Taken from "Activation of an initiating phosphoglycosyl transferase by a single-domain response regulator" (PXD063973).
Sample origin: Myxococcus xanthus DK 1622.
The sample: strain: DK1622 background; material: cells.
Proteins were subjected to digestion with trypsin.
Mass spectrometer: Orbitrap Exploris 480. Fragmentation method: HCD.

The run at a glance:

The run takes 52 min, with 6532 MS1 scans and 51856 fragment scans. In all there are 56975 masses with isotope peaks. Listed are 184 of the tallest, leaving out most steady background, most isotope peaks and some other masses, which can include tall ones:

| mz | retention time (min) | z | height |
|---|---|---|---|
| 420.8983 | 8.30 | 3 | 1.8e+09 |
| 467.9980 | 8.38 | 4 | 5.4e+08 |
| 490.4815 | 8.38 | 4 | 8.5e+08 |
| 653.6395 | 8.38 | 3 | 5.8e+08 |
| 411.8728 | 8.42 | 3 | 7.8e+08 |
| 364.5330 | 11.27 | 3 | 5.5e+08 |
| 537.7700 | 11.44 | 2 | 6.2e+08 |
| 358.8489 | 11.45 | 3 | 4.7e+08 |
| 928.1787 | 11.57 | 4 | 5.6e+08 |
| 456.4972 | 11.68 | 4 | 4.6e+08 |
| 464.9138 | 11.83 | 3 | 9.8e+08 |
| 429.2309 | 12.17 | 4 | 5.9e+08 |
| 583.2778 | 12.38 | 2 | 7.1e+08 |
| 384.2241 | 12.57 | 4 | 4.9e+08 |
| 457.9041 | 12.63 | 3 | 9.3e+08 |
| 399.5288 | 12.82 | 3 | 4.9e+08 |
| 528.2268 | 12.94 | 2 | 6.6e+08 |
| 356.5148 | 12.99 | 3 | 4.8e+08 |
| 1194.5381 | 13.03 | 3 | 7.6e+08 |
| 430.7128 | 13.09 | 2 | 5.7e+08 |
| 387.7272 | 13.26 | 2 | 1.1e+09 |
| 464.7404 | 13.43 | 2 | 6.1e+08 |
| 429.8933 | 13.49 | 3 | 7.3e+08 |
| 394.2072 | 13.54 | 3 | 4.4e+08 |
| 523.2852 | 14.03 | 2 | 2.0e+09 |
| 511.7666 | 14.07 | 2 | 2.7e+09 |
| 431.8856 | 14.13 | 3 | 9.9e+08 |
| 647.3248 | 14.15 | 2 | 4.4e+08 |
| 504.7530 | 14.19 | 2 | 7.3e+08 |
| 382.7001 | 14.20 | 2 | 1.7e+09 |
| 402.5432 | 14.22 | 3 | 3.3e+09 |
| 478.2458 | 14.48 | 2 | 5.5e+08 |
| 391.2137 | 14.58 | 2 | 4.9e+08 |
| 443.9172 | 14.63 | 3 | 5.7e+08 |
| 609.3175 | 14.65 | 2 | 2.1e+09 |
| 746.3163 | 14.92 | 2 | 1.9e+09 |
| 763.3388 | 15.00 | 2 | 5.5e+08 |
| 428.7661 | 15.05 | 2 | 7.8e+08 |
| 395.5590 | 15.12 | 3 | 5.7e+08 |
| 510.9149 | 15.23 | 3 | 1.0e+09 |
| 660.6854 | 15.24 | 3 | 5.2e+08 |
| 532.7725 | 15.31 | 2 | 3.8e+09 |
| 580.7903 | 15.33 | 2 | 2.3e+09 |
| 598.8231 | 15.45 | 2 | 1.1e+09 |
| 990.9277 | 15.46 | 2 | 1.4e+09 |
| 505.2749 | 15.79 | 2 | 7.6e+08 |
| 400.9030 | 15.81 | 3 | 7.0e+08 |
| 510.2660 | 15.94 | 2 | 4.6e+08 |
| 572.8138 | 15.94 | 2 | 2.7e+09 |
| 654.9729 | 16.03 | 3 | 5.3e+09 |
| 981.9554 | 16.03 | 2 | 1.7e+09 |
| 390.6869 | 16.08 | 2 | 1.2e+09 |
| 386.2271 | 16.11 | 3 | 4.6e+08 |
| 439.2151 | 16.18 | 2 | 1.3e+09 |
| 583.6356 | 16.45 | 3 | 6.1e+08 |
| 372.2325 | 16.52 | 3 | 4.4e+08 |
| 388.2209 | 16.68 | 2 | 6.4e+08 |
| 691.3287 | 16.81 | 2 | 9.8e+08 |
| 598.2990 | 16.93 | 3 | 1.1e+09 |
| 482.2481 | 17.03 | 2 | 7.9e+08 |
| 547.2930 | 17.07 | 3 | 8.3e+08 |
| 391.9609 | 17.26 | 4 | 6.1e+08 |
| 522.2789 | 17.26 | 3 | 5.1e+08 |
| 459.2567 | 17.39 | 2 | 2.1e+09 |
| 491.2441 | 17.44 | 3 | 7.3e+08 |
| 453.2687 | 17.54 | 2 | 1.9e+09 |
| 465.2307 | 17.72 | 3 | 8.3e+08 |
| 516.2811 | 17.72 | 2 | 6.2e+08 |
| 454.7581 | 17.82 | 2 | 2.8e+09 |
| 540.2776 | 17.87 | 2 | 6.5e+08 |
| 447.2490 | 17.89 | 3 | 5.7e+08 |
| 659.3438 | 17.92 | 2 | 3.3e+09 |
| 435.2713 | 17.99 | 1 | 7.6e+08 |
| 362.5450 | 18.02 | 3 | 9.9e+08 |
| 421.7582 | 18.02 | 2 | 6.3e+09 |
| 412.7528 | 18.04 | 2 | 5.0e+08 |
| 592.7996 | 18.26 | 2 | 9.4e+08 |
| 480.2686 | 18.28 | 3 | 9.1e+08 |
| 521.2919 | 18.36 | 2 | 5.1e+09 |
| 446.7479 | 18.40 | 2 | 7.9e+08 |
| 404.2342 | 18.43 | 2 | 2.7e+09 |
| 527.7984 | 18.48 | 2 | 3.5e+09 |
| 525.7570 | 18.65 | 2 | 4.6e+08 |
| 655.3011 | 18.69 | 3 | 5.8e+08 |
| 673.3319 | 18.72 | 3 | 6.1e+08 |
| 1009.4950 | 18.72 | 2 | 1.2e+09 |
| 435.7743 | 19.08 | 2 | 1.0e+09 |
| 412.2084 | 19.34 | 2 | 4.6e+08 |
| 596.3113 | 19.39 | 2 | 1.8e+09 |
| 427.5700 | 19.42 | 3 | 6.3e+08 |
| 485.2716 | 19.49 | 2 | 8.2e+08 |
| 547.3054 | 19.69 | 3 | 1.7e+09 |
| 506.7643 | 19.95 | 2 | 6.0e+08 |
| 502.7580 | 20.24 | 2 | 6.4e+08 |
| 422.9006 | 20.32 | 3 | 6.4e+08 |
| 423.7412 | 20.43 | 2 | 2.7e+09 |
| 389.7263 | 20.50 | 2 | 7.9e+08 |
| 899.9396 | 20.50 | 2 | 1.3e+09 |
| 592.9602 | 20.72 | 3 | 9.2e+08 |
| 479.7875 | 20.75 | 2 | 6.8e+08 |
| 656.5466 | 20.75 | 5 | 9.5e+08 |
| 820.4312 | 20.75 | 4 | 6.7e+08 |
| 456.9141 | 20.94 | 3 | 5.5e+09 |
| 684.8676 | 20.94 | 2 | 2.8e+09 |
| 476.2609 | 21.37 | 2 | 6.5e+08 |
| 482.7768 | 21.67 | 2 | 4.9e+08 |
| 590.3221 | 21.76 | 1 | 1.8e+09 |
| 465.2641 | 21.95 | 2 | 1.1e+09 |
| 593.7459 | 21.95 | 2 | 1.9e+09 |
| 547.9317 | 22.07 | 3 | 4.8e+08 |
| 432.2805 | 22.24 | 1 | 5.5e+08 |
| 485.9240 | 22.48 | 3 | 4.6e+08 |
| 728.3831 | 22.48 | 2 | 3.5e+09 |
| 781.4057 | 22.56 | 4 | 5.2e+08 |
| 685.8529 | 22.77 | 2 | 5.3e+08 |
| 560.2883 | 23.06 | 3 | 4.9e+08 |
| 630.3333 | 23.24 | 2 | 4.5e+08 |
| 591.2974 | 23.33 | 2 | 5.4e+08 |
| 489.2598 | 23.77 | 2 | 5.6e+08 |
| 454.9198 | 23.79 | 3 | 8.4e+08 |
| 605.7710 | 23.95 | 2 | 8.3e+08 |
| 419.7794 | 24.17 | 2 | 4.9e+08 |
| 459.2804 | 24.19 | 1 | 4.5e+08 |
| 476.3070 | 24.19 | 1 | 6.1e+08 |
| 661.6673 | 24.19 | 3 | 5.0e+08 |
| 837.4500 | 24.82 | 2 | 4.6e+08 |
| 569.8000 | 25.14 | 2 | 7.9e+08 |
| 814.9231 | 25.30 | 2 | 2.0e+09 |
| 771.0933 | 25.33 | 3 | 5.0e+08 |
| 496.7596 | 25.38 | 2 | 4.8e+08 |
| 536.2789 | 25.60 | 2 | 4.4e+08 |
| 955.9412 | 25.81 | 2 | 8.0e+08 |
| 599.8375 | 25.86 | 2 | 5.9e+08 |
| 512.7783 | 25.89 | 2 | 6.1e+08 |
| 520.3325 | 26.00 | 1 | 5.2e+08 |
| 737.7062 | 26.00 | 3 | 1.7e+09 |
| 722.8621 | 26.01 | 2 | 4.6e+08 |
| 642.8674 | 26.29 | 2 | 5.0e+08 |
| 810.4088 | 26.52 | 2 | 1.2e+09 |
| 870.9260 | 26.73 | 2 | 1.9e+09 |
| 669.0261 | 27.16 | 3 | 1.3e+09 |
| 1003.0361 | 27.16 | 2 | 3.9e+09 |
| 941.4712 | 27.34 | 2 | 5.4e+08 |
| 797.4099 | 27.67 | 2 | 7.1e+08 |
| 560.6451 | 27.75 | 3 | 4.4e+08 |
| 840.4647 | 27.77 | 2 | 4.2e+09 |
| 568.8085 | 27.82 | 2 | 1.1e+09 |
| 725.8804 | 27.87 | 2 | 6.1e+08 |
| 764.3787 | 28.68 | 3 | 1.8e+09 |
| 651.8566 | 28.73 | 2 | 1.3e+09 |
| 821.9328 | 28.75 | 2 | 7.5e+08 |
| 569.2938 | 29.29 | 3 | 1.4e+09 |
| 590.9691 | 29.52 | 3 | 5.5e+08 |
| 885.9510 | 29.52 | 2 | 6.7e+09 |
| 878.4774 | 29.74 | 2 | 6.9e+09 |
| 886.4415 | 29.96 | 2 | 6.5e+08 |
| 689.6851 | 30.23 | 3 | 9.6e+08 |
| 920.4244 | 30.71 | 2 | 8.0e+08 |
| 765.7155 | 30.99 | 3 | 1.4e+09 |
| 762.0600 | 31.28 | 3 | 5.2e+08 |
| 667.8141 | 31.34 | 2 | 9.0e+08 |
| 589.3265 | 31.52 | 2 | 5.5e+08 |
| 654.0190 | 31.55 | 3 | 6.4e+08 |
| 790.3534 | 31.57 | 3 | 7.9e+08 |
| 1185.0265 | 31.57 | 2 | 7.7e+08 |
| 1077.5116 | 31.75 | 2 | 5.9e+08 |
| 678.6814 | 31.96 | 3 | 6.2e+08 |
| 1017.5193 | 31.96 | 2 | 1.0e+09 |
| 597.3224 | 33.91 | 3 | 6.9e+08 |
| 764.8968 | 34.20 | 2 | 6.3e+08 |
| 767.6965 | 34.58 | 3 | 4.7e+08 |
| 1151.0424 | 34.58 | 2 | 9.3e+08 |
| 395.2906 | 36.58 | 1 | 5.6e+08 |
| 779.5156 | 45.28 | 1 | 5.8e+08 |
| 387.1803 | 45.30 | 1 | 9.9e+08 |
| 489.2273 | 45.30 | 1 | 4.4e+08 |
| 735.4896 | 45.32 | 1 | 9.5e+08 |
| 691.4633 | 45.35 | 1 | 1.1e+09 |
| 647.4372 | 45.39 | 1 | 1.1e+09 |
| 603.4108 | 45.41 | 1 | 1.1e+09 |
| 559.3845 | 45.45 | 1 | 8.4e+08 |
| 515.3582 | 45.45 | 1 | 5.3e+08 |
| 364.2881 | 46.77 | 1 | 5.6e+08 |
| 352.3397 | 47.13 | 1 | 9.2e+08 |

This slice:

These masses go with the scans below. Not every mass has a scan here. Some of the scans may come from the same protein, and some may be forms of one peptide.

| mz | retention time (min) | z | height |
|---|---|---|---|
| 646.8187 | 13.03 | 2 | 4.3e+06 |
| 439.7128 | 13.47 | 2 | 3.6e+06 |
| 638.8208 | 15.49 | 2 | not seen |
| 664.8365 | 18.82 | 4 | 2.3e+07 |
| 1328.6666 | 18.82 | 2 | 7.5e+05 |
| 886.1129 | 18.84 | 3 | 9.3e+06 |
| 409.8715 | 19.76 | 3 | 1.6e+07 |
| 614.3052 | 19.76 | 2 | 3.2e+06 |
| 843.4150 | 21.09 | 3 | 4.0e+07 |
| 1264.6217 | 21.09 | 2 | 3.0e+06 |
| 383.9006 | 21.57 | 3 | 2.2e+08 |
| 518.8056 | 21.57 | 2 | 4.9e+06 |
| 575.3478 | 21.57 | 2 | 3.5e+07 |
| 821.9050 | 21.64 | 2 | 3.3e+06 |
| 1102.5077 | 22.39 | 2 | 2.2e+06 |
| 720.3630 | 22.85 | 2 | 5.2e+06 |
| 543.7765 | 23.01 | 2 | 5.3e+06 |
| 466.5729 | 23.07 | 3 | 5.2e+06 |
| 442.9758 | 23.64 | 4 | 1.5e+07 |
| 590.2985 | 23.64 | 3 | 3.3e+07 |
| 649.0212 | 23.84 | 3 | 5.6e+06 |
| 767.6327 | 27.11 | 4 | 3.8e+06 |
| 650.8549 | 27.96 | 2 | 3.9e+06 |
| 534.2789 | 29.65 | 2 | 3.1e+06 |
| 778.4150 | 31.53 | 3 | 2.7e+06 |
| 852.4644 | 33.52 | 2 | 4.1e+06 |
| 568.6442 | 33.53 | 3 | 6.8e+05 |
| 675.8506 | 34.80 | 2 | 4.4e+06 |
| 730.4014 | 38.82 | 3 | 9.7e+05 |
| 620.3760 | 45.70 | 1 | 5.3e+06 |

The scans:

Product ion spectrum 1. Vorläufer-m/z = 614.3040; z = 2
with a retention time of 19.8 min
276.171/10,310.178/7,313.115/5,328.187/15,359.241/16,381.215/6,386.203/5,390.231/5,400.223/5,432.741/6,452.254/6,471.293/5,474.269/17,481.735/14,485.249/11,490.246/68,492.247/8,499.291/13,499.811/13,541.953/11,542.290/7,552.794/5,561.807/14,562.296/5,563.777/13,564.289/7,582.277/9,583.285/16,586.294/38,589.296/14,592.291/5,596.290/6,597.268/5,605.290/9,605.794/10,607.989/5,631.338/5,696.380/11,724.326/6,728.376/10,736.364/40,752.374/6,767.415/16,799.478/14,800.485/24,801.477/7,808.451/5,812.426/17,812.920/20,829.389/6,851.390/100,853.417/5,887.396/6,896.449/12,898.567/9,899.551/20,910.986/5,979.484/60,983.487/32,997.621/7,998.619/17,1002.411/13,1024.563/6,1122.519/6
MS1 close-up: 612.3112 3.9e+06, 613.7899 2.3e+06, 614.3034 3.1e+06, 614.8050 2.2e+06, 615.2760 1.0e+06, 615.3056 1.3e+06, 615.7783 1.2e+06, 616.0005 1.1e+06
Peak assignments: 276.171 is int. FK, 359.241 is y3+, 474.269 is y4+, 481.735 is y8-NH3++, 490.246 is y8++, 492.247 is b4+, 563.777 is y9++, 589.296 is y5+, 605.794 is prec-NH3++, 736.364 is y6+, 851.390 is y7+, 979.484 is y8+
Best candidate: TFKDFDDAIR
Assignment confidence: firm
Alternatives: none close
From: Aldehyde dehydrogenase family protein (MXAN_5040, Q1D2C8)

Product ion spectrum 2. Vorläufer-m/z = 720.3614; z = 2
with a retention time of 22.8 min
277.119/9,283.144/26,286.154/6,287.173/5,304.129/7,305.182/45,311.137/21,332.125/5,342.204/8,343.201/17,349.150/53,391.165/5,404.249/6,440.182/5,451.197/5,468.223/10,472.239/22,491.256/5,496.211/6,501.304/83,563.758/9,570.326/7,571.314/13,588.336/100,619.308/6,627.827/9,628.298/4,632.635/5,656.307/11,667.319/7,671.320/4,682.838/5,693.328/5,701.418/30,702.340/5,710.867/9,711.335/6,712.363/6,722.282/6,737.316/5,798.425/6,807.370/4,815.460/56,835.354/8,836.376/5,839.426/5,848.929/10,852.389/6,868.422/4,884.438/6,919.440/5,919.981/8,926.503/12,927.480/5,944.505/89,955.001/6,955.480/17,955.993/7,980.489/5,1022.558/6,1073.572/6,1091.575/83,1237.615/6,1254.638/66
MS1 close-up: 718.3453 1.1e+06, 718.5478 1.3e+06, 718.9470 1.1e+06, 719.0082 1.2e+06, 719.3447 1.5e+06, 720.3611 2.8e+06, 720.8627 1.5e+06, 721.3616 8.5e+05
Peak assignments: 277.119 is int. FE, 283.144 is int. YF-CO, 286.154 is y6-NH3++, 287.173 is y3-H2O+, 305.182 is y3+, 311.137 is int. YF, 332.125 is b3-NH3+, 342.204 is y7-H2O++, 349.150 is b3+, 391.165 is int. FEN, 404.249 is y4+, 440.182 is int. YFE, 501.304 is y5+, 570.326 is y6-H2O+, 571.314 is y6-NH3+, 588.336 is y6+, 619.308 is y11-NH3++, 627.827 is y11++, 701.418 is y7+, 722.282 is b6-NH3+, 815.460 is y8+, 852.389 is b7+, 926.503 is y9-H2O+, 927.480 is y9-NH3+, 944.505 is y9+, 1073.572 is y10-H2O+, 1091.575 is y10+, 1237.615 is y11-NH3+, 1254.638 is y11+
Best candidate: GQYFENISPVTGK
Assignment confidence: firm
Alternatives: none close
From: Aldehyde dehydrogenase family protein (MXAN_5040, Q1D2C8)

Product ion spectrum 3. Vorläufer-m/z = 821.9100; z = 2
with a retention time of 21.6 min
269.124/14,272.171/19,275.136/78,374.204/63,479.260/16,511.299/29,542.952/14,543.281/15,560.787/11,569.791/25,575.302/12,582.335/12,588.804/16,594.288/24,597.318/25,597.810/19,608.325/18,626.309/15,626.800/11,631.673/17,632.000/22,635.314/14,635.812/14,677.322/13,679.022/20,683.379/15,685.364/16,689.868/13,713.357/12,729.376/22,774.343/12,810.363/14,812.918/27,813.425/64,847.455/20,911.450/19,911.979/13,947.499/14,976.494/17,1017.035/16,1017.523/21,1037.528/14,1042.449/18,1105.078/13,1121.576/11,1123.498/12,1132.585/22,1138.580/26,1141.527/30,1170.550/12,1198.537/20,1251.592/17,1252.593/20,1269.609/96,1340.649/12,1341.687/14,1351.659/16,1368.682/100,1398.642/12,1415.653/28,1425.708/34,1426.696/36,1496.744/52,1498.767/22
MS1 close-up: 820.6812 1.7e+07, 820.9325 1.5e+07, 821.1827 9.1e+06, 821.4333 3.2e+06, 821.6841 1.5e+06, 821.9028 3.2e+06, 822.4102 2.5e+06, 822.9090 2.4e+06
Peak assignments: 269.124 is int. PGN, 275.136 is y3+, 374.204 is y4+, 479.260 is b5-NH3+, 560.787 is b11-H2O++, 569.791 is b11++, 594.288 is int. PGNPLD, 626.309 is b12-H2O++, 626.800 is b12-NH3++, 635.314 is b12++, 635.812 is b12++ isotope, 713.357 is b14++, 1037.528 is b10+, 1138.580 is b11+, 1252.593 is b12-NH3+, 1269.609 is b12+, 1351.659 is b13-NH3+, 1368.682 is b13+, 1415.653 is y14+, 1425.708 is b14+, 1496.744 is b15+
Best candidate: VKPGNPLDTDTMVGAQ
Assignment confidence: good
Alternatives: none close
From: Aldehyde dehydrogenase family protein (MXAN_5040, Q1D2C8)

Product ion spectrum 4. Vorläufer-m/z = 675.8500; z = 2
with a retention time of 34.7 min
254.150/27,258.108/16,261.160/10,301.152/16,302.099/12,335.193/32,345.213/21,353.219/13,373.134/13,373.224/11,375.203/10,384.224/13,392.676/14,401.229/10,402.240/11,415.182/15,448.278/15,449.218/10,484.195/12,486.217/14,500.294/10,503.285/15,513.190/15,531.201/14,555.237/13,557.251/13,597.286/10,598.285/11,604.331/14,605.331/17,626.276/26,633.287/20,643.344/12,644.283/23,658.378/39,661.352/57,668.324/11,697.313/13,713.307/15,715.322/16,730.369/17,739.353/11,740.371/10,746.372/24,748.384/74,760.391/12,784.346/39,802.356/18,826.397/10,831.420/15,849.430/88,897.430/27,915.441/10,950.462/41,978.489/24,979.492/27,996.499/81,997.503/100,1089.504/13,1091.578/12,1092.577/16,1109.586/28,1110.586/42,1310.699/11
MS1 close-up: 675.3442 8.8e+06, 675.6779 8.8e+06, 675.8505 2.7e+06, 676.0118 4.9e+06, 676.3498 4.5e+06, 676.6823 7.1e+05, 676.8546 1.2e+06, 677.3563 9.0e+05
Peak assignments: 375.203 is b3+, 605.331 is y6+, 633.287 is b5+, 746.372 is b6+, 950.462 is b8+
Best candidate: VFQEEIFGPVVS
Assignment confidence: fair
Alternatives: none close
From: Aldehyde dehydrogenase family protein (MXAN_5040, Q1D2C8), if the peptide is right

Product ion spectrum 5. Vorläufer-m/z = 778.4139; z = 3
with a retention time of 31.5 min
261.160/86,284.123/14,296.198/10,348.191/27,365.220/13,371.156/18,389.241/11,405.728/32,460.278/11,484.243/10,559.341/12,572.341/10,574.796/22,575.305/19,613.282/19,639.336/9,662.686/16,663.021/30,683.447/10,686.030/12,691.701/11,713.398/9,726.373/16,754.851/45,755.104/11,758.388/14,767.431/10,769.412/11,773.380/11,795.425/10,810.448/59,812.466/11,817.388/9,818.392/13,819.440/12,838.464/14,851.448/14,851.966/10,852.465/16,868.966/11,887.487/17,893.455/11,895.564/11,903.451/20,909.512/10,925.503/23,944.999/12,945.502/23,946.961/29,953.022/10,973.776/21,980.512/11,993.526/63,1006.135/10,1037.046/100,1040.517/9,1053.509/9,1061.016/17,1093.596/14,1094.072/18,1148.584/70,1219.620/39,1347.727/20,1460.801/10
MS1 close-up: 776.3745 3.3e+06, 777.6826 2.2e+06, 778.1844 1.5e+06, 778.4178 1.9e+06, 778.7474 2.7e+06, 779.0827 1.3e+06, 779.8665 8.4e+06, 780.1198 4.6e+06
Peak assignments: 261.160 is b2+, 284.123 is int. PDA, 348.191 is b3+, 371.156 is int. SPDA, 389.241 is y3+, 460.278 is y4+, 559.341 is y5+, 574.796 is y10++, 639.336 is int. PDAIEL, 662.686 is y18+++, 663.021 is y18+++ isotope, 691.701 is y19+++, 795.425 is y14++, 851.448 is y7+, 851.966 is y15++, 852.465 is y15++ isotope, 887.487 is y16++, 944.999 is y17++, 945.502 is y17++ isotope, 993.526 is y18++, 1037.046 is y19++, 1093.596 is y20++, 1094.072 is b20++, 1148.584 is y10+, 1219.620 is y11+, 1347.727 is y12+, 1460.801 is y13+
Best candidate: FLSPDAIELKAPAEYEVALEK
Assignment confidence: firm
Alternatives: none close
From: Glycine--tRNA ligase beta subunit (glyS, Q1D7R9)

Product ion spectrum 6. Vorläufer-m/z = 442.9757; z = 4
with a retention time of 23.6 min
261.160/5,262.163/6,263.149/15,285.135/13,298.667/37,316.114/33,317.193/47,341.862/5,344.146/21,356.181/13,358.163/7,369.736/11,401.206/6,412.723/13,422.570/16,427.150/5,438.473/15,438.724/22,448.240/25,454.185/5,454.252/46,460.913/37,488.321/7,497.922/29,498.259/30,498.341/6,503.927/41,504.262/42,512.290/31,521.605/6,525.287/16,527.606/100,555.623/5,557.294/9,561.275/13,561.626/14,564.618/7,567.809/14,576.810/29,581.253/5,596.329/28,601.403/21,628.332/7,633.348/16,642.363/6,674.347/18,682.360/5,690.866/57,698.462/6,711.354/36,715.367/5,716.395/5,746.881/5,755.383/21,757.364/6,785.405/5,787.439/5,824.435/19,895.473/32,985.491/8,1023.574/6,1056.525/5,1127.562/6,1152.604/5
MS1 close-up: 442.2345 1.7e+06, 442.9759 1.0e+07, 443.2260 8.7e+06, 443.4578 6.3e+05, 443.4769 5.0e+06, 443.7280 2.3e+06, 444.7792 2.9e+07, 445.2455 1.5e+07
Peak assignments: 263.149 is y5++, 298.667 is y6++, 316.114 is int. AED, 317.193 is y3+, 341.862 is y10+++, 356.181 is y7++, 358.163 is int. EDI, 412.723 is y8++, 422.570 is y12+++, 438.473 is prec-H2O++++, 438.724 is prec-NH3++++, 448.240 is y9++, 454.252 is y4+, 460.913 is y13+++, 503.927 is y14+++, 504.262 is y14+++ isotope, 512.290 is y10++, 525.287 is y5+, 527.606 is y15+++, 567.809 is y11-H2O++, 576.810 is y11++, 596.329 is y6+, 633.348 is y12++, 682.360 is y13-NH3++, 690.866 is y13++, 711.354 is y7+, 746.881 is y14-NH3++, 755.383 is y14++, 824.435 is y8+, 895.473 is y9+, 1023.574 is y10+, 1152.604 is y11+
Best candidate: STAEDIEKALDAAHAAR
Assignment confidence: firm
Alternatives: none close
From: Aldehyde dehydrogenase family protein (MXAN_5040, Q1D2C8)

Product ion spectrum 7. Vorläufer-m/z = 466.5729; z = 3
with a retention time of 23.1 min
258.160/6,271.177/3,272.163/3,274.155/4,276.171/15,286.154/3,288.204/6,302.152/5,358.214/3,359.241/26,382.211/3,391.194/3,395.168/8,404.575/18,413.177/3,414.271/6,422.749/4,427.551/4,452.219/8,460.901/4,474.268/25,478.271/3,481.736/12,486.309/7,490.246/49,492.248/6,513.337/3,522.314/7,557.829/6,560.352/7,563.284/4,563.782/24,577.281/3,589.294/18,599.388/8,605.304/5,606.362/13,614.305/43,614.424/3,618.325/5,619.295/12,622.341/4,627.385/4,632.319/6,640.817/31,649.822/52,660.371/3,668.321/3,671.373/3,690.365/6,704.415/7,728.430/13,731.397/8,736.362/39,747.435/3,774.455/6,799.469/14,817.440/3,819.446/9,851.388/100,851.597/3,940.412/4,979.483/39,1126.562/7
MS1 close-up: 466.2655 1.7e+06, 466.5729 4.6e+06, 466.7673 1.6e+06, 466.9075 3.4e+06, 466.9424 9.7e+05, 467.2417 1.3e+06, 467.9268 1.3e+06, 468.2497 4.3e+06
Compared with scan 1, this peptide measures about 170.10 Da heavier. Shared peaks include scan 1's y3+, y4+, y5+, y6+, y7+, y8+, y8++ and y9++.
Peak assignments: 271.177 is y2-NH3+, 272.163 is b3+, 276.171 is int. FK, 288.204 is y2+, 359.241 is y3+, 460.901 is prec-NH3+++, 474.268 is y4+, 481.736 is y8-NH3++, 490.246 is y8++, 492.248 is int. TFKD, 563.782 is y9++, 589.294 is y5+, 605.304 is y10-H2O++, 614.305 is y10++, 640.817 is y11-H2O++, 649.822 is y11++, 736.362 is y6+, 851.388 is y7+, 979.483 is y8+, 1126.562 is y9+
Best candidate: VATFKDFDDAIR
Assignment confidence: firm
Alternatives: none close
From: Aldehyde dehydrogenase family protein (MXAN_5040, Q1D2C8)

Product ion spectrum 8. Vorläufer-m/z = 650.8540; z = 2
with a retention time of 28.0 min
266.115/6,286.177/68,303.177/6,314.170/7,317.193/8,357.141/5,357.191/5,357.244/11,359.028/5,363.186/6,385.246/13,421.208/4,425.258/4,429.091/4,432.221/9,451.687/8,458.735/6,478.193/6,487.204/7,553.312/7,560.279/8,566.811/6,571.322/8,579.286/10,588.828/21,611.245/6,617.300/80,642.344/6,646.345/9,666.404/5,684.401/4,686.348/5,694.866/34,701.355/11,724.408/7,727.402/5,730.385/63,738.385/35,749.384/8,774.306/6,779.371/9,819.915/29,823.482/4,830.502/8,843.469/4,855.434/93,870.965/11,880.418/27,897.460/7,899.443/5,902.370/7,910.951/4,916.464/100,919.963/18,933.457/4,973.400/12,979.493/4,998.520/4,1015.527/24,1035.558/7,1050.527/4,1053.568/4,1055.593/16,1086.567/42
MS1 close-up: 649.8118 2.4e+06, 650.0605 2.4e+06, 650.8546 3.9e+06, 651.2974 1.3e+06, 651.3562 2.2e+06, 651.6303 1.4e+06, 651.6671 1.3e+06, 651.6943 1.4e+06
Peak assignments: 286.177 is b3+, 303.177 is y3+, 357.191 is int. AVW, 385.246 is b4+, 432.221 is y4+, 458.735 is y8++, 553.312 is b5-H2O+, 560.279 is y5+, 571.322 is b5+, 617.300 is y6+, 642.344 is prec-NH3++, 666.404 is b6-H2O+, 684.401 is b6+, 730.385 is y7+, 899.443 is y8-NH3+, 916.464 is y8+, 998.520 is b9+, 1015.527 is y9+, 1086.567 is y10+
Best candidate: TLAVWLGQEAGR
Assignment confidence: firm
Alternatives: none close
From: Glycine--tRNA ligase beta subunit (glyS, Q1D7R9)
Further peaks fit a co-eluting peptide: TGHEDAYQAVTEAFDAAR (3+, m/z 651.30): 317.193 is y3+, 579.286 is y5+, 611.245 is b6+, 774.306 is b7+, 779.371 is y7+, 880.418 is y8+, 902.370 is b8+, 973.400 is b9+, 1050.527 is y10+

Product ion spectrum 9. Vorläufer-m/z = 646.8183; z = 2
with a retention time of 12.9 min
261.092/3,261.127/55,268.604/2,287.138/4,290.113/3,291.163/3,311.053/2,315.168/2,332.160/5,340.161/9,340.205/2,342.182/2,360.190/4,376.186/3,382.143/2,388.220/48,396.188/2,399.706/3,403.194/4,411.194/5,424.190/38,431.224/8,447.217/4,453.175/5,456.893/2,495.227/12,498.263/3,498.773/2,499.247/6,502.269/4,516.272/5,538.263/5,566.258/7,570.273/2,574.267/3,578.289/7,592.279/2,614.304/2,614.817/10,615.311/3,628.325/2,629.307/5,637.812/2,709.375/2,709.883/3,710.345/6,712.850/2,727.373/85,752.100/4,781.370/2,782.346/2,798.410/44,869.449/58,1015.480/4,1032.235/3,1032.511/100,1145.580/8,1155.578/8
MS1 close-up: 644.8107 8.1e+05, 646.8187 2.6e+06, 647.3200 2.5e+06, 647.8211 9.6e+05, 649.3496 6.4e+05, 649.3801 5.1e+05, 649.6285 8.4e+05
Peak assignments: 261.127 is b2+, 291.163 is y3+, 340.161 is int. PNQ, 360.190 is b3-CH4SO+, 388.220 is y4+, 399.706 is y8++, 424.190 is b3+, 495.227 is b4+, 498.263 is y5-H2O+, 499.247 is y5-NH3+, 502.269 is b5-CH4SO+, 516.272 is y5+, 566.258 is b5+, 614.817 is prec-CH4SO++, 637.812 is prec-H2O++, 710.345 is y7-NH3+, 727.373 is y7+, 798.410 is y8+, 869.449 is y9+, 1015.480 is y10-NH3+, 1032.511 is y10+, 1145.580 is y11+
Best candidate: M[+15.9949]IYAAPNQPGSK
Assignment confidence: firm
Alternatives: none close
From: Aldehyde dehydrogenase family protein (MXAN_5040, Q1D2C8)

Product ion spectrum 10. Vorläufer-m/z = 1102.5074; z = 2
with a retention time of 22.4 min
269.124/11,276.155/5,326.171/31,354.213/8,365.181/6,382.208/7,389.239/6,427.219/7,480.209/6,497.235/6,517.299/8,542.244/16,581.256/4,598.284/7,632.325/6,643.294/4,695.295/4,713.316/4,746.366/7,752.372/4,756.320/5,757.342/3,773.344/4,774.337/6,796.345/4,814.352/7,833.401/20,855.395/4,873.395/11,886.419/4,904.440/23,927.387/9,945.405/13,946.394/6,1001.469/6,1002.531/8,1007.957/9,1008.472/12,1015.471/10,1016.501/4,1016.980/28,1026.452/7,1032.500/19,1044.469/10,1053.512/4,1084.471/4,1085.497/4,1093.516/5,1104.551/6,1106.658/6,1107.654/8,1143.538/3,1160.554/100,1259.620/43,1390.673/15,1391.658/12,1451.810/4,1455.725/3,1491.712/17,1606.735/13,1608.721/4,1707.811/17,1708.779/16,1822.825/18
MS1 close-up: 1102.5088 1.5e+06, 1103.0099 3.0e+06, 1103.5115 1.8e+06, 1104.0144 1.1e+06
Peak assignments: 269.124 is b3+, 276.155 is y2+, 326.171 is int. PLD, 354.213 is a4+, 365.181 is b4-NH3+, 382.208 is b4+, 389.239 is y3+, 427.219 is int. PLDT, 480.209 is b5-NH3+, 497.235 is b5+, 517.299 is y4+, 542.244 is int. PLDTD, 581.256 is b6-NH3+, 598.284 is b6+, 632.325 is y5+, 643.294 is int. PLDTDT, 695.295 is b7-H2O+, 713.316 is b7+, 746.366 is y6+, 796.345 is b8-H2O+, 814.352 is b8+, 833.401 is y7+, 886.419 is y8-H2O+, 904.440 is y8+, 927.387 is b9-H2O+, 945.405 is b9+, 1007.957 is y19-H2O++, 1008.472 is y19-NH3++, 1015.471 is y9-NH3+, 1016.980 is y19++, 1026.452 is b10-H2O+, 1032.500 is y9+, 1044.469 is b10+, 1084.471 is b11-NH3+, 1093.516 is prec-H2O++, 1143.538 is y11-NH3+, 1160.554 is y11+, 1259.620 is y12+, 1390.673 is y13+, 1491.712 is y14+, 1606.735 is y15+, 1707.811 is y16+, 1822.825 is y17+
Best candidate: GNPLDTDTMVGAQASNDQLEK
Assignment confidence: firm
Alternatives: none close
From: Aldehyde dehydrogenase family protein (MXAN_5040, Q1D2C8)

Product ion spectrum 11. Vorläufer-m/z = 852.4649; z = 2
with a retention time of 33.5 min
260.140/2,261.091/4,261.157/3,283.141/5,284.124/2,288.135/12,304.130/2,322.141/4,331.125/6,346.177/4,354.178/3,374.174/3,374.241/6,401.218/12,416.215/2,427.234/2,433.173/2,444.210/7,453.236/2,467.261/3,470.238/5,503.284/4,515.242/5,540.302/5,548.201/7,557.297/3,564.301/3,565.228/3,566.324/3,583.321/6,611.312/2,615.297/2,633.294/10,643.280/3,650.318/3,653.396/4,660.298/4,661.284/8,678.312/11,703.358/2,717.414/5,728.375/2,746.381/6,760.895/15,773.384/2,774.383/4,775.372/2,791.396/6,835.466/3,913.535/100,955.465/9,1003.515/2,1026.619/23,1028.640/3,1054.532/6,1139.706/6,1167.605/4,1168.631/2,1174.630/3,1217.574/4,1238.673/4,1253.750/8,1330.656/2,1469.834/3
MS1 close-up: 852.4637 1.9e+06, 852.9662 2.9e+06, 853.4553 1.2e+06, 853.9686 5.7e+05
Peak assignments: 261.157 is y3+, 304.130 is b3-H2O+, 322.141 is b3+, 331.125 is int. SEN, 374.241 is y4+, 433.173 is b4-H2O+, 444.210 is int. SENL, 503.284 is y5+, 540.302 is int. PVTLE, 548.201 is b5-NH3+, 565.228 is b5+, 650.318 is a6+, 660.298 is b6-H2O+, 661.284 is b6-NH3+, 678.312 is b6+, 717.414 is y7+, 773.384 is b7-H2O+, 791.396 is b7+, 913.535 is y9+, 1026.619 is y10+, 1139.706 is y11+, 1253.750 is y12+, 1469.834 is y14+
Best candidate: YASENLIPVTLELGGK
Assignment confidence: firm
Alternatives: none close
From: Aldehyde dehydrogenase family protein (MXAN_5040, Q1D2C8)

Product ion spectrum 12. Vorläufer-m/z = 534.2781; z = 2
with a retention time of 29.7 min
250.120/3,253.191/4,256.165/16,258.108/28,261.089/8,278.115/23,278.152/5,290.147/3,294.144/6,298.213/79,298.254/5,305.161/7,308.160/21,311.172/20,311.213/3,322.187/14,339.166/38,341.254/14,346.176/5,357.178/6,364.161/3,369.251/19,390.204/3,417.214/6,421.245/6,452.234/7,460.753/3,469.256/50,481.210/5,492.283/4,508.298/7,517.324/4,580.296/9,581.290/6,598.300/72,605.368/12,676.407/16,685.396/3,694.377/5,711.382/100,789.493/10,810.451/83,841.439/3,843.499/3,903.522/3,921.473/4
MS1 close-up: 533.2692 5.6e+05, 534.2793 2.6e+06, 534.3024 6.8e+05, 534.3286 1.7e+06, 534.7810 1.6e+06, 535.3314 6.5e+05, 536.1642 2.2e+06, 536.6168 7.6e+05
Peak assignments: 258.108 is b2+, 305.161 is y2-NH3+, 322.187 is y2+, 339.166 is b3-H2O+, 357.178 is b3+, 390.204 is int. LEF, 460.753 is y7-H2O++, 469.256 is y3+, 581.290 is b5-H2O+, 598.300 is y4+, 711.382 is y5+, 810.451 is y6+
Best candidate: EQVLEFFR
Assignment confidence: firm
Alternatives: none close
From: Glycine--tRNA ligase beta subunit (glyS, Q1D7R9)

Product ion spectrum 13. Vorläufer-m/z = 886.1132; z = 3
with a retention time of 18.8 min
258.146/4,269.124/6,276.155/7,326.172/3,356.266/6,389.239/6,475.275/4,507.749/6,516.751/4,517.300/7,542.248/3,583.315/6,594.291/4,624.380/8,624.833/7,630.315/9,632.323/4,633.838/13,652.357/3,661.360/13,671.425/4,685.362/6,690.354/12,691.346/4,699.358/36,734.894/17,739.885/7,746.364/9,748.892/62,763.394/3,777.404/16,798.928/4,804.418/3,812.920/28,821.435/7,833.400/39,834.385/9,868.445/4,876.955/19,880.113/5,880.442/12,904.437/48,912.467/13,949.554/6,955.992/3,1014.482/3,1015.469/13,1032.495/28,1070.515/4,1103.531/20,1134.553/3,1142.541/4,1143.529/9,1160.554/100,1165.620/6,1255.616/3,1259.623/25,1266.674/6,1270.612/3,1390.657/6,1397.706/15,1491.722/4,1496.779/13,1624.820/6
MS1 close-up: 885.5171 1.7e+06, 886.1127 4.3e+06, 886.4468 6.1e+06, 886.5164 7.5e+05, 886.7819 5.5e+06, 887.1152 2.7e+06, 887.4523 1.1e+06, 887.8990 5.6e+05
Relative to scan 10, the neutral mass is about 452.32 Da heavier. Shared peaks include that scan's y6+, y7+, y8+, y9+, y11+, y12+, y13+ and y14+. Shifted by that mass: that scan's b5+ to 949.554 (b9+ here), b7+ to 1165.620 (b11+ here), b8+ to 1266.674 (b12+ here), b9+ to 1397.706 (b13+ here), b10+ to 1496.779 (b14+ here).
Peak assignments: 258.146 is y2-H2O+, 269.124 is int. PGN, 276.155 is y2+, 326.172 is int. PLD, 356.266 is b3+, 389.239 is y3+, 475.275 is b9++, 507.749 is y9-H2O++, 516.751 is y9++, 517.300 is y4+, 542.248 is int. PLDTD, 583.315 is b11++, 594.291 is int. PGNPLD, 624.380 is b6+, 624.833 is b12-H2O++, 630.315 is y12++, 632.323 is y5+, 633.838 is b12++, 690.354 is b13-H2O++, 699.358 is b13++, 739.885 is b14-H2O++, 746.364 is y6+, 748.892 is b14++, 777.404 is b15++, 804.418 is b16-NH3++, 812.920 is b16++, 833.400 is y7+, 868.445 is b17-NH3++, 876.955 is b17++, 880.113 is prec-H2O+++, 880.442 is prec-NH3+++, 904.437 is y8+, 912.467 is b18++, 949.554 is b9+, 955.992 is b19++, 1014.482 is y9-H2O+, 1015.469 is y9-NH3+, 1032.495 is y9+, 1070.515 is b21++, 1103.531 is y10+, 1134.553 is b22++, 1142.541 is y11-H2O+, 1143.529 is y11-NH3+, 1160.554 is y11+, 1165.620 is b11+, 1255.616 is b24++, 1259.623 is y12+, 1266.674 is b12+, 1390.657 is y13+, 1397.706 is b13+, 1491.722 is y14+, 1496.779 is b14+, 1624.820 is b16+
Best candidate: KVKPGNPLDTDTMVGAQASNDQLEK
Assignment confidence: firm
Alternatives: none close
From: Aldehyde dehydrogenase family protein (MXAN_5040, Q1D2C8)

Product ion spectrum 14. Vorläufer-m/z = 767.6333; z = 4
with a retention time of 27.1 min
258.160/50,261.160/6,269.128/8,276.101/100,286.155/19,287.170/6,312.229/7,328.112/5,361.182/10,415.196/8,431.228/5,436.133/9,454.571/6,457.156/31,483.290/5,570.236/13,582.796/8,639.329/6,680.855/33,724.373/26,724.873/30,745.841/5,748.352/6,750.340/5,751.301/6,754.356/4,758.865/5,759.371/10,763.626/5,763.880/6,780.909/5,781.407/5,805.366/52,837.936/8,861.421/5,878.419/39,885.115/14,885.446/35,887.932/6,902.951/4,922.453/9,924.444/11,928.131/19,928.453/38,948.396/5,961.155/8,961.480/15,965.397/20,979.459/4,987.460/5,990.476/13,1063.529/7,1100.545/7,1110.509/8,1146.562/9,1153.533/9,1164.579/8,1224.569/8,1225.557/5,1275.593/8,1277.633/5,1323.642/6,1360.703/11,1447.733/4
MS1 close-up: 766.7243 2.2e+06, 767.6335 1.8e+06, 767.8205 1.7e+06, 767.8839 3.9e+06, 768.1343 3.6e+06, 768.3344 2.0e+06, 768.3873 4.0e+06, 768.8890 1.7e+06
Peak assignments: 258.160 is a2+, 286.155 is b2+, 287.170 is int. TGK, 415.196 is b3+, 483.290 is int. PVTGK, 582.796 is y10++, 680.855 is y12++, 724.373 is y13++, 724.873 is y13++ isotope, 745.841 is b12-NH3++, 754.356 is b12++, 780.909 is y14++, 781.407 is y14++ isotope, 837.936 is y15++, 878.419 is y7+, 885.115 is y23+++, 885.446 is y23+++ isotope, 902.951 is b15++, 928.131 is y24+++, 961.155 is y25+++, 1063.529 is y9+, 1146.562 is y10-H2O+, 1164.579 is y10+, 1360.703 is y12+, 1447.733 is y13+
Best candidate: WVEPTRGQYFENISPVTGKPFC[+57.0215]EVAR
Assignment confidence: good
Alternatives: none close
From: Aldehyde dehydrogenase family protein (MXAN_5040, Q1D2C8)

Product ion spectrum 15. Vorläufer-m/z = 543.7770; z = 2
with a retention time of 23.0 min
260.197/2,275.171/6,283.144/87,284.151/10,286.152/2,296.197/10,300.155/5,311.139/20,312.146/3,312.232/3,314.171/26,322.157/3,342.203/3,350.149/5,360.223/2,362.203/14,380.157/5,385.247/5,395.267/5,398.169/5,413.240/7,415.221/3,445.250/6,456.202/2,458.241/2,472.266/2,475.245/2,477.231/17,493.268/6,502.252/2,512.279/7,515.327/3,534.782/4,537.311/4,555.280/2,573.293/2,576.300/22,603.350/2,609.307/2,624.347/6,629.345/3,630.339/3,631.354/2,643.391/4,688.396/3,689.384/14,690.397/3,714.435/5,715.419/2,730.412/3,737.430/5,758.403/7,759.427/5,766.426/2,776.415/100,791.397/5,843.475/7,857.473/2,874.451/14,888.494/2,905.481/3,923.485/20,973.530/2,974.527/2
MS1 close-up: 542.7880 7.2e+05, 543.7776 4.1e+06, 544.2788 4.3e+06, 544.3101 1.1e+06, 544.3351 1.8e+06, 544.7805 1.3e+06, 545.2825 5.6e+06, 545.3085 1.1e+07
Peak assignments: 275.171 is y3+, 283.144 is a2+, 311.139 is b2+, 362.203 is y4+, 380.157 is b3-H2O+, 398.169 is b3+, 415.221 is int. SLVD, 477.231 is y5+, 576.300 is y6+, 689.384 is y7+, 758.403 is y8-H2O+, 776.415 is y8+, 905.481 is y9-H2O+, 923.485 is y9+
Best candidate: YFSLVDSAGK
Assignment confidence: firm
Alternatives: none close
From: Glycine--tRNA ligase beta subunit (glyS, Q1D7R9)

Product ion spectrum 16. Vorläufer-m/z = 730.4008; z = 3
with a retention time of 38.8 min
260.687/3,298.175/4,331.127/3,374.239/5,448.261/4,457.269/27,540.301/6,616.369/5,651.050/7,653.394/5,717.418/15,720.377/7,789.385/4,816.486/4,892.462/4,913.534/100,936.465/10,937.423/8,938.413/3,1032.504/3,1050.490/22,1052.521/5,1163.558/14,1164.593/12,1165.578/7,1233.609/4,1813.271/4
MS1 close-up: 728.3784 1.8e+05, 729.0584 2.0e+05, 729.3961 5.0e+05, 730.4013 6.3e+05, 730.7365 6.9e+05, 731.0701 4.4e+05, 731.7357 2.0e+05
Against scan 11, this peptide measures about 485.27 Da heavier. Shared peaks include scan 11's y4+, y7+ and y9+. Moved by the same mass: scan 11's b5+ to 1050.490 (b9+ here), b6+ to 1163.558 (b10+ here).
Peak assignments: 298.175 is int. PVT, 331.127 is int. SEN, 374.239 is y4+, 448.261 is y9-H2O++, 457.269 is y9++, 540.301 is int. PVTLE, 616.369 is y6+, 717.418 is y7+, 720.377 is b6+, 789.385 is b7-H2O+, 816.486 is y8+, 913.534 is y9+, 936.465 is b8+, 1050.490 is b9+, 1163.558 is b10+
Best candidate: LIMQYASENLIPVTLELGGK
Assignment confidence: good
Alternatives: none close
From: Aldehyde dehydrogenase family protein (MXAN_5040, Q1D2C8)

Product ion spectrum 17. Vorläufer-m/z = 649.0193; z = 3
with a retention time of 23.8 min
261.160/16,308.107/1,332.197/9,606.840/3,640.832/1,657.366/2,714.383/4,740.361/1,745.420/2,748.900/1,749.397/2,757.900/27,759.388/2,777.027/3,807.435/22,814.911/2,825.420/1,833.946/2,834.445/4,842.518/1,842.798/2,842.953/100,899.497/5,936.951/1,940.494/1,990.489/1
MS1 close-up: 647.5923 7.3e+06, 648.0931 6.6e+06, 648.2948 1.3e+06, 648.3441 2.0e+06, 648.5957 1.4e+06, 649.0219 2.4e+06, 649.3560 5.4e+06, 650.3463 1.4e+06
Peak assignments: 261.160 is b2+, 332.197 is b3+, 606.840 is y10++, 657.366 is y11++, 714.383 is y12++, 745.420 is y6+, 748.900 is y13-H2O++, 749.397 is y13-H2O++ isotope, 757.900 is y13++, 807.435 is y14++, 833.946 is y15-H2O++, 834.445 is y15-NH3++, 842.953 is y15++, 899.497 is y16++
Best candidate: FIAVSNTPVRDEQLSLR
Assignment confidence: firm
Alternatives: none close
From: Glycine--tRNA ligase beta subunit (glyS, Q1D7R9)

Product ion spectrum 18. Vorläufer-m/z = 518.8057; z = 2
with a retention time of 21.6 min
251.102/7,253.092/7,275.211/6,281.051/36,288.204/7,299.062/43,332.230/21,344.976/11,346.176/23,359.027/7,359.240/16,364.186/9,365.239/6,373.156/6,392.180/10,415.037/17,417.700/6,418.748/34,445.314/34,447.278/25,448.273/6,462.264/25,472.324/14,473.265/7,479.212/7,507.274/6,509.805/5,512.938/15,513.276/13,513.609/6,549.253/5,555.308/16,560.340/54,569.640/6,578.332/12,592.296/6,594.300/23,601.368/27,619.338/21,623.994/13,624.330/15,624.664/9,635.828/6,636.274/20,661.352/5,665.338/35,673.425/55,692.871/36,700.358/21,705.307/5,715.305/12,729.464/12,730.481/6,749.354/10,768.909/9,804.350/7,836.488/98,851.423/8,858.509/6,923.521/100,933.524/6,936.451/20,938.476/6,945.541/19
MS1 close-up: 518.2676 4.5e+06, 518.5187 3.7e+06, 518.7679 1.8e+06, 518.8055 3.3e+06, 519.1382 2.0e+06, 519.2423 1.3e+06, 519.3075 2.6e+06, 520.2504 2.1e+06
Peak assignments: 251.102 is int. SY, 275.211 is y2+, 332.230 is y3+, 346.176 is b3-H2O+, 364.186 is b3+, 392.180 is int. YID, 418.748 is y7++, 445.314 is y4+, 462.264 is y8++, 479.212 is int. SYID, 509.805 is prec-H2O++, 560.340 is y5+, 592.296 is b5+, 673.425 is y6+, 836.488 is y7+, 923.521 is y8+
Best candidate: LSYIDIGKK
Assignment confidence: firm
Alternatives: none close
From: Aldehyde dehydrogenase family protein (MXAN_5040, Q1D2C8)

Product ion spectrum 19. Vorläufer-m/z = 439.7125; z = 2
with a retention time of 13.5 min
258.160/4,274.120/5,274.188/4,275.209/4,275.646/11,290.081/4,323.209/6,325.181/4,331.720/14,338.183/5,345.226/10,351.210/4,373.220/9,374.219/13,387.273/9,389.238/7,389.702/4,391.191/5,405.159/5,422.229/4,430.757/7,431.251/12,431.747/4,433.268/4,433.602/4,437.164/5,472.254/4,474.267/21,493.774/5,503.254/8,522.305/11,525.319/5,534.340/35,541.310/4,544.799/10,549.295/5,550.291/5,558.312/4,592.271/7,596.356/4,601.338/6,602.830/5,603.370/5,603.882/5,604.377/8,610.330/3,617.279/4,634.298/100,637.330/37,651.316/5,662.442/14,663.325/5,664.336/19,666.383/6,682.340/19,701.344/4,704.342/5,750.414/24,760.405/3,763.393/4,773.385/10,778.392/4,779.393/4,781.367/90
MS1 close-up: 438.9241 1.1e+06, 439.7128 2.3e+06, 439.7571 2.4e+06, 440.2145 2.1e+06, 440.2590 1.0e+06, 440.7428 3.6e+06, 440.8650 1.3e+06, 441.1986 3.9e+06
Peak assignments: 345.226 is y3+, 391.191 is y6++, 405.159 is b3+, 474.267 is y4+, 634.298 is y5+, 781.367 is y6+
Best candidate: PFC[+57.0215]EVAR
Assignment confidence: good
Alternatives: none close
From: Aldehyde dehydrogenase family protein (MXAN_5040, Q1D2C8)

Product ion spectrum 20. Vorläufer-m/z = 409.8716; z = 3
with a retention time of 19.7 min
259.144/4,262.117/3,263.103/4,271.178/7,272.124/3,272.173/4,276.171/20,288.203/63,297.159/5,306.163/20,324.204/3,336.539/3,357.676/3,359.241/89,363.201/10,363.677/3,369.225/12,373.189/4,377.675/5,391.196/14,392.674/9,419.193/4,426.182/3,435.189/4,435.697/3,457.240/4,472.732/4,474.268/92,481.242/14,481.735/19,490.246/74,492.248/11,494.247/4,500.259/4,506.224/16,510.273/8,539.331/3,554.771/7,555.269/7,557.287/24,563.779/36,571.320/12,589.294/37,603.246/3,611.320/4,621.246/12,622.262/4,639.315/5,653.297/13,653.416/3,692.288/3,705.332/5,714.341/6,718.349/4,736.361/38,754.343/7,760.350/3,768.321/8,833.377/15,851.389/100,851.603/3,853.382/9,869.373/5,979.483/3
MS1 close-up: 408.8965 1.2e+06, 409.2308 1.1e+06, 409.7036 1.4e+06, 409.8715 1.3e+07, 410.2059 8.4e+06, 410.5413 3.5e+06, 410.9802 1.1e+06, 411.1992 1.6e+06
The same neutral mass as scan 1, in a different charge state and at about the same time. Shared peaks include scan 1's y3+, y4+, y5+, y6+, y7+, y8+, y8++ and y9++.
Peak assignments: 263.103 is int. DF, 271.178 is y2-NH3+, 276.171 is int. FK, 288.203 is y2+, 359.241 is y3+, 377.675 is b6++, 391.196 is int. FKD, 426.182 is b7-H2O++, 435.189 is b7++, 457.240 is y4-NH3+, 474.268 is y4+, 481.242 is y8-H2O++, 481.735 is y8-NH3++, 490.246 is y8++, 492.248 is b4+, 506.224 is int. KDFD, 554.771 is y9-H2O++, 555.269 is y9-NH3++, 563.779 is y9++, 589.294 is y5+, 611.320 is a5+, 639.315 is b5+, 718.349 is y6-H2O+, 736.361 is y6+, 754.343 is b6+, 833.377 is y7-H2O+, 851.389 is y7+, 869.373 is b7+, 979.483 is y8+
Best candidate: TFKDFDDAIR
Assignment confidence: firm
Alternatives: none close
From: Aldehyde dehydrogenase family protein (MXAN_5040, Q1D2C8)

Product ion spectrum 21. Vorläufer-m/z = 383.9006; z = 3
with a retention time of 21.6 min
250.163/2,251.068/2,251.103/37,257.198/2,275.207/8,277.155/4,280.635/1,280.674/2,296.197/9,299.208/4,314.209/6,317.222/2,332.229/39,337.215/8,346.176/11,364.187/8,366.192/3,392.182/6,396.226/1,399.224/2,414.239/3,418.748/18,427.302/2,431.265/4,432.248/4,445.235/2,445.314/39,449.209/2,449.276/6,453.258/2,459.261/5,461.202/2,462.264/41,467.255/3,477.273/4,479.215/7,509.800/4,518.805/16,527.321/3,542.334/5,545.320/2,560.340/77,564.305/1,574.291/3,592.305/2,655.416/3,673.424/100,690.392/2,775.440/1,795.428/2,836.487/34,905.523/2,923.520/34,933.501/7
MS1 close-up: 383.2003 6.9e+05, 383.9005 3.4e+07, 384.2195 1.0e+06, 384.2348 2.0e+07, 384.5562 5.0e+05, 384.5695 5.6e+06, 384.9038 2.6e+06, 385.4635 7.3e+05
Against scan 18, the neutral mass is about 113.08 Da heavier. The two peak together, so the shorter may have broken off the longer in the ion source. Recurring here: scan 18's y3+, y4+, y5+, y6+, y7+, y7++, y8+ and y8++. Shifted by that mass: that scan's b3+ to 477.273 (b4+ here).
Peak assignments: 251.103 is int. SY, 257.198 is y2-H2O+, 275.207 is y2+, 277.155 is int. YI, 280.674 is y5++, 296.197 is b3-H2O+, 299.208 is int. IGK, 314.209 is b3+, 332.229 is y3+, 337.215 is y6++, 346.176 is int. LSY-H2O, 364.187 is int. LSY, 392.182 is int. YID, 399.224 is int. IDIG, 418.748 is y7++, 427.302 is y4-H2O+, 445.314 is y4+, 449.276 is a4+, 453.258 is y8-H2O++, 459.261 is b4-H2O+, 462.264 is y8++, 477.273 is b4+, 479.215 is int. SYID, 509.800 is y9-H2O++, 518.805 is y9++, 542.334 is y5-H2O+, 560.340 is y5+, 655.416 is y6-H2O+, 673.424 is y6+, 836.487 is y7+, 923.520 is y8+
Best candidate: ILSYIDIGKK
Assignment confidence: firm
Alternatives: none close
From: Aldehyde dehydrogenase family protein (MXAN_5040, Q1D2C8)

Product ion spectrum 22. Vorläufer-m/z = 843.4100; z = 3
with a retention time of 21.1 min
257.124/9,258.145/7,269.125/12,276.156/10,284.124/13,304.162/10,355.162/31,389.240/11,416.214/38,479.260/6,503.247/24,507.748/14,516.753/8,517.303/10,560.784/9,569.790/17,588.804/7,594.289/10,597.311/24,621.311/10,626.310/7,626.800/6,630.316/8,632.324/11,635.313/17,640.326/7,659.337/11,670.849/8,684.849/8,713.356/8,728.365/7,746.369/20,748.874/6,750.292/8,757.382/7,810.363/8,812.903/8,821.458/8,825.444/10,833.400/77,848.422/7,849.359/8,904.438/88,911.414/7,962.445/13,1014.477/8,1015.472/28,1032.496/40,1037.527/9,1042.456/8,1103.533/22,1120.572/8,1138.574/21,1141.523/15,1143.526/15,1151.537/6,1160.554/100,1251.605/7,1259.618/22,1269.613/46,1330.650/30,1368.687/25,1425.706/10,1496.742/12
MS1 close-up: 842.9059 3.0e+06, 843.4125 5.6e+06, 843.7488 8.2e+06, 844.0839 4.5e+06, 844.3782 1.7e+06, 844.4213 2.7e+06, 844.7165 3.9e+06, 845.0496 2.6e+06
Against scan 13, the neutral mass is about 128.11 Da lighter. The peaks in common include that scan's y7+, y8+, y9+, y9++, y10+, y11+, y12+ and y12++. Moved by the same mass, divided by the ion's charge: scan 13's b9+ to 821.458 (b8+ here), b11+ to 1037.527 (b10+ here), b12+ to 1138.574 (b11+ here), b12++ to 569.790 (b11++ here), b13+ to 1269.613 (b12+ here).
Peak assignments: 257.124 is int. GAQ, 258.145 is y2-H2O+, 269.125 is int. PGN, 276.156 is y2+, 389.240 is y3+, 479.260 is b5-NH3+, 507.748 is y9-H2O++, 516.753 is y9++, 517.303 is y4+, 560.784 is b11-H2O++, 569.790 is b11++, 594.289 is int. PGNPLD, 621.311 is y12-H2O++, 626.310 is b12-H2O++, 626.800 is b12-NH3++, 630.316 is y12++, 632.324 is y5+, 635.313 is b12++, 684.849 is b13++, 713.356 is b14++, 728.365 is y6-H2O+, 746.369 is y6+, 748.874 is b15++, 812.903 is b16++, 821.458 is b8+, 833.400 is y7+, 848.422 is b17++, 904.438 is y8+, 1014.477 is y9-H2O+, 1015.472 is y9-NH3+, 1032.496 is y9+, 1037.527 is b10+, 1103.533 is y10+, 1120.572 is b11-H2O+, 1138.574 is b11+, 1143.526 is y11-NH3+, 1160.554 is y11+, 1251.605 is b12-H2O+, 1259.618 is y12+, 1269.613 is b12+, 1368.687 is b13+, 1425.706 is b14+, 1496.742 is b15+
Best candidate: VKPGNPLDTDTMVGAQASNDQLEK
Assignment confidence: good
Alternatives: none close
From: Aldehyde dehydrogenase family protein (MXAN_5040, Q1D2C8)

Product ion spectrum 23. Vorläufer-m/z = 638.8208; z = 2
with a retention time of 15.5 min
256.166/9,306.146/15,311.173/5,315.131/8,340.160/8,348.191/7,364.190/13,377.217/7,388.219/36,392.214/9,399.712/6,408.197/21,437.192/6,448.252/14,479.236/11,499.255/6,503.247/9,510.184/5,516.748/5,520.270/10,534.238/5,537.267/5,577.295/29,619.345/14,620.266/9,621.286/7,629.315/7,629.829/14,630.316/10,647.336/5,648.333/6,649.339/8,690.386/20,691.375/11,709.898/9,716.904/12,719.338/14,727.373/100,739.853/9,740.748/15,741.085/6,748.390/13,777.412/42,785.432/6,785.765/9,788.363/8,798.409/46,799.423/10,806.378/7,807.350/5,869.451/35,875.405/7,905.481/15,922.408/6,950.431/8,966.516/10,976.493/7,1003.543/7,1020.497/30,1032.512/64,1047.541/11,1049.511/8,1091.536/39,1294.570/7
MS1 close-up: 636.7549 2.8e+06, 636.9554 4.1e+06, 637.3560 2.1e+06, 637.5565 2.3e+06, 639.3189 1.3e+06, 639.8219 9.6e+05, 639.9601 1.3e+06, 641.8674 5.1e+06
Compared with scan 9, the neutral mass is about 16.00 Da lighter. Recurring here: scan 9's y4+, y7+, y8+, y8++, y9+ and y10+. Shifted by that mass: that scan's b3+ to 408.197, b4+ to 479.236.
Peak assignments: 306.146 is int. YAA, 340.160 is int. PNQ, 348.191 is int. IYA, 364.190 is y7++, 388.219 is y4+, 399.712 is y8++, 408.197 is b3+, 479.236 is b4+, 499.255 is y5-NH3+, 629.315 is b6-H2O+, 630.316 is y6+, 727.373 is y7+, 798.409 is y8+, 869.451 is y9+, 1032.512 is y10+
Best candidate: MIYAAPNQPGSK
Assignment confidence: firm
Alternatives: none close
From: Aldehyde dehydrogenase family protein (MXAN_5040, Q1D2C8)

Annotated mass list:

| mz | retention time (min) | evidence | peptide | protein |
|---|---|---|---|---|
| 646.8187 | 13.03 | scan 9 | M[+15.9949]IYAAPNQPGSK | Aldehyde dehydrogenase family protein (Q1D2C8) |
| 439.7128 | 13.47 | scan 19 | PFC[+57.0215]EVAR | Aldehyde dehydrogenase family protein (Q1D2C8) |
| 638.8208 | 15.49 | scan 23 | MIYAAPNQPGSK | Aldehyde dehydrogenase family protein (Q1D2C8) |
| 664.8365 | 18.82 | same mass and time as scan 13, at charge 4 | KVKPGNPLDTDTMVGAQASNDQLEK | Aldehyde dehydrogenase family protein (Q1D2C8) |
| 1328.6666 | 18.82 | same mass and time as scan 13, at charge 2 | KVKPGNPLDTDTMVGAQASNDQLEK | Aldehyde dehydrogenase family protein (Q1D2C8) |
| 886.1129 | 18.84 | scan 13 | KVKPGNPLDTDTMVGAQASNDQLEK | Aldehyde dehydrogenase family protein (Q1D2C8) |
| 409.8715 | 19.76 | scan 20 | TFKDFDDAIR | Aldehyde dehydrogenase family protein (Q1D2C8) |
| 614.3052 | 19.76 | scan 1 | TFKDFDDAIR | Aldehyde dehydrogenase family protein (Q1D2C8) |
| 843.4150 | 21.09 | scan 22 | VKPGNPLDTDTMVGAQASNDQLEK | Aldehyde dehydrogenase family protein (Q1D2C8) |
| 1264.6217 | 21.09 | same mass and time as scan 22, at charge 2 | VKPGNPLDTDTMVGAQASNDQLEK | Aldehyde dehydrogenase family protein (Q1D2C8) |
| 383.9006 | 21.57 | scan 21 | ILSYIDIGKK | Aldehyde dehydrogenase family protein (Q1D2C8) |
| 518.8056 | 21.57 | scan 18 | LSYIDIGKK | Aldehyde dehydrogenase family protein (Q1D2C8) |
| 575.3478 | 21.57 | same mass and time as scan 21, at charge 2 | ILSYIDIGKK | Aldehyde dehydrogenase family protein (Q1D2C8) |
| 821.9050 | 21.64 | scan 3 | VKPGNPLDTDTMVGAQ | Aldehyde dehydrogenase family protein (Q1D2C8) |
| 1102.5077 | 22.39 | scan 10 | GNPLDTDTMVGAQASNDQLEK | Aldehyde dehydrogenase family protein (Q1D2C8) |
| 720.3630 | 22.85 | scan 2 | GQYFENISPVTGK | Aldehyde dehydrogenase family protein (Q1D2C8) |
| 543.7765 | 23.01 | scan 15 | YFSLVDSAGK | glyS |
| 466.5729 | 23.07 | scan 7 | VATFKDFDDAIR | Aldehyde dehydrogenase family protein (Q1D2C8) |
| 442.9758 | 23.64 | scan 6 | STAEDIEKALDAAHAAR | Aldehyde dehydrogenase family protein (Q1D2C8) |
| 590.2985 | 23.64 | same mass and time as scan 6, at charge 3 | STAEDIEKALDAAHAAR | Aldehyde dehydrogenase family protein (Q1D2C8) |
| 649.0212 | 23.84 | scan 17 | FIAVSNTPVRDEQLSLR | glyS |
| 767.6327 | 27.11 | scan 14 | WVEPTRGQYFENISPVTGKPFC[+57.0215]EVAR | Aldehyde dehydrogenase family protein (Q1D2C8) |
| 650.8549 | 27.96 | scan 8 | TLAVWLGQEAGR | glyS |
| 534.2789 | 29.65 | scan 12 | EQVLEFFR | glyS |
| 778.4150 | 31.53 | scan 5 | FLSPDAIELKAPAEYEVALEK | glyS |
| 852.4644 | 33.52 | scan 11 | YASENLIPVTLELGGK | Aldehyde dehydrogenase family protein (Q1D2C8) |
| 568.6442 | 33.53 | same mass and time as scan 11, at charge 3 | YASENLIPVTLELGGK | Aldehyde dehydrogenase family protein (Q1D2C8) |
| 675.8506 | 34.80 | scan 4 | VFQEEIFGPVVS (uncertain) | Aldehyde dehydrogenase family protein (Q1D2C8), if the peptide is right |
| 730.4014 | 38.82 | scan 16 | LIMQYASENLIPVTLELGGK | Aldehyde dehydrogenase family protein (Q1D2C8) |
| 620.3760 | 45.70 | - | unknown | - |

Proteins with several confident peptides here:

- Scans 1, 2, 3, 6, 7, 9, 10, 11, 13, 14, 16, 18, 19, 20, 21, 22 and 23: 15 peptides of Aldehyde dehydrogenase family protein (MXAN_5040, Q1D2C8). These scans cover residues 1-12, 27-69, 247-266, 327-361 and 410-421 of its 506 residues. Scan 4 may belong here too.
- Scans 5, 8, 12, 15 and 17: 5 peptides of Glycine--tRNA ligase beta subunit (glyS, Q1D7R9). These scans cover residues 190-210, 285-294, 299-315, 368-379 and 529-536 of its 703 residues.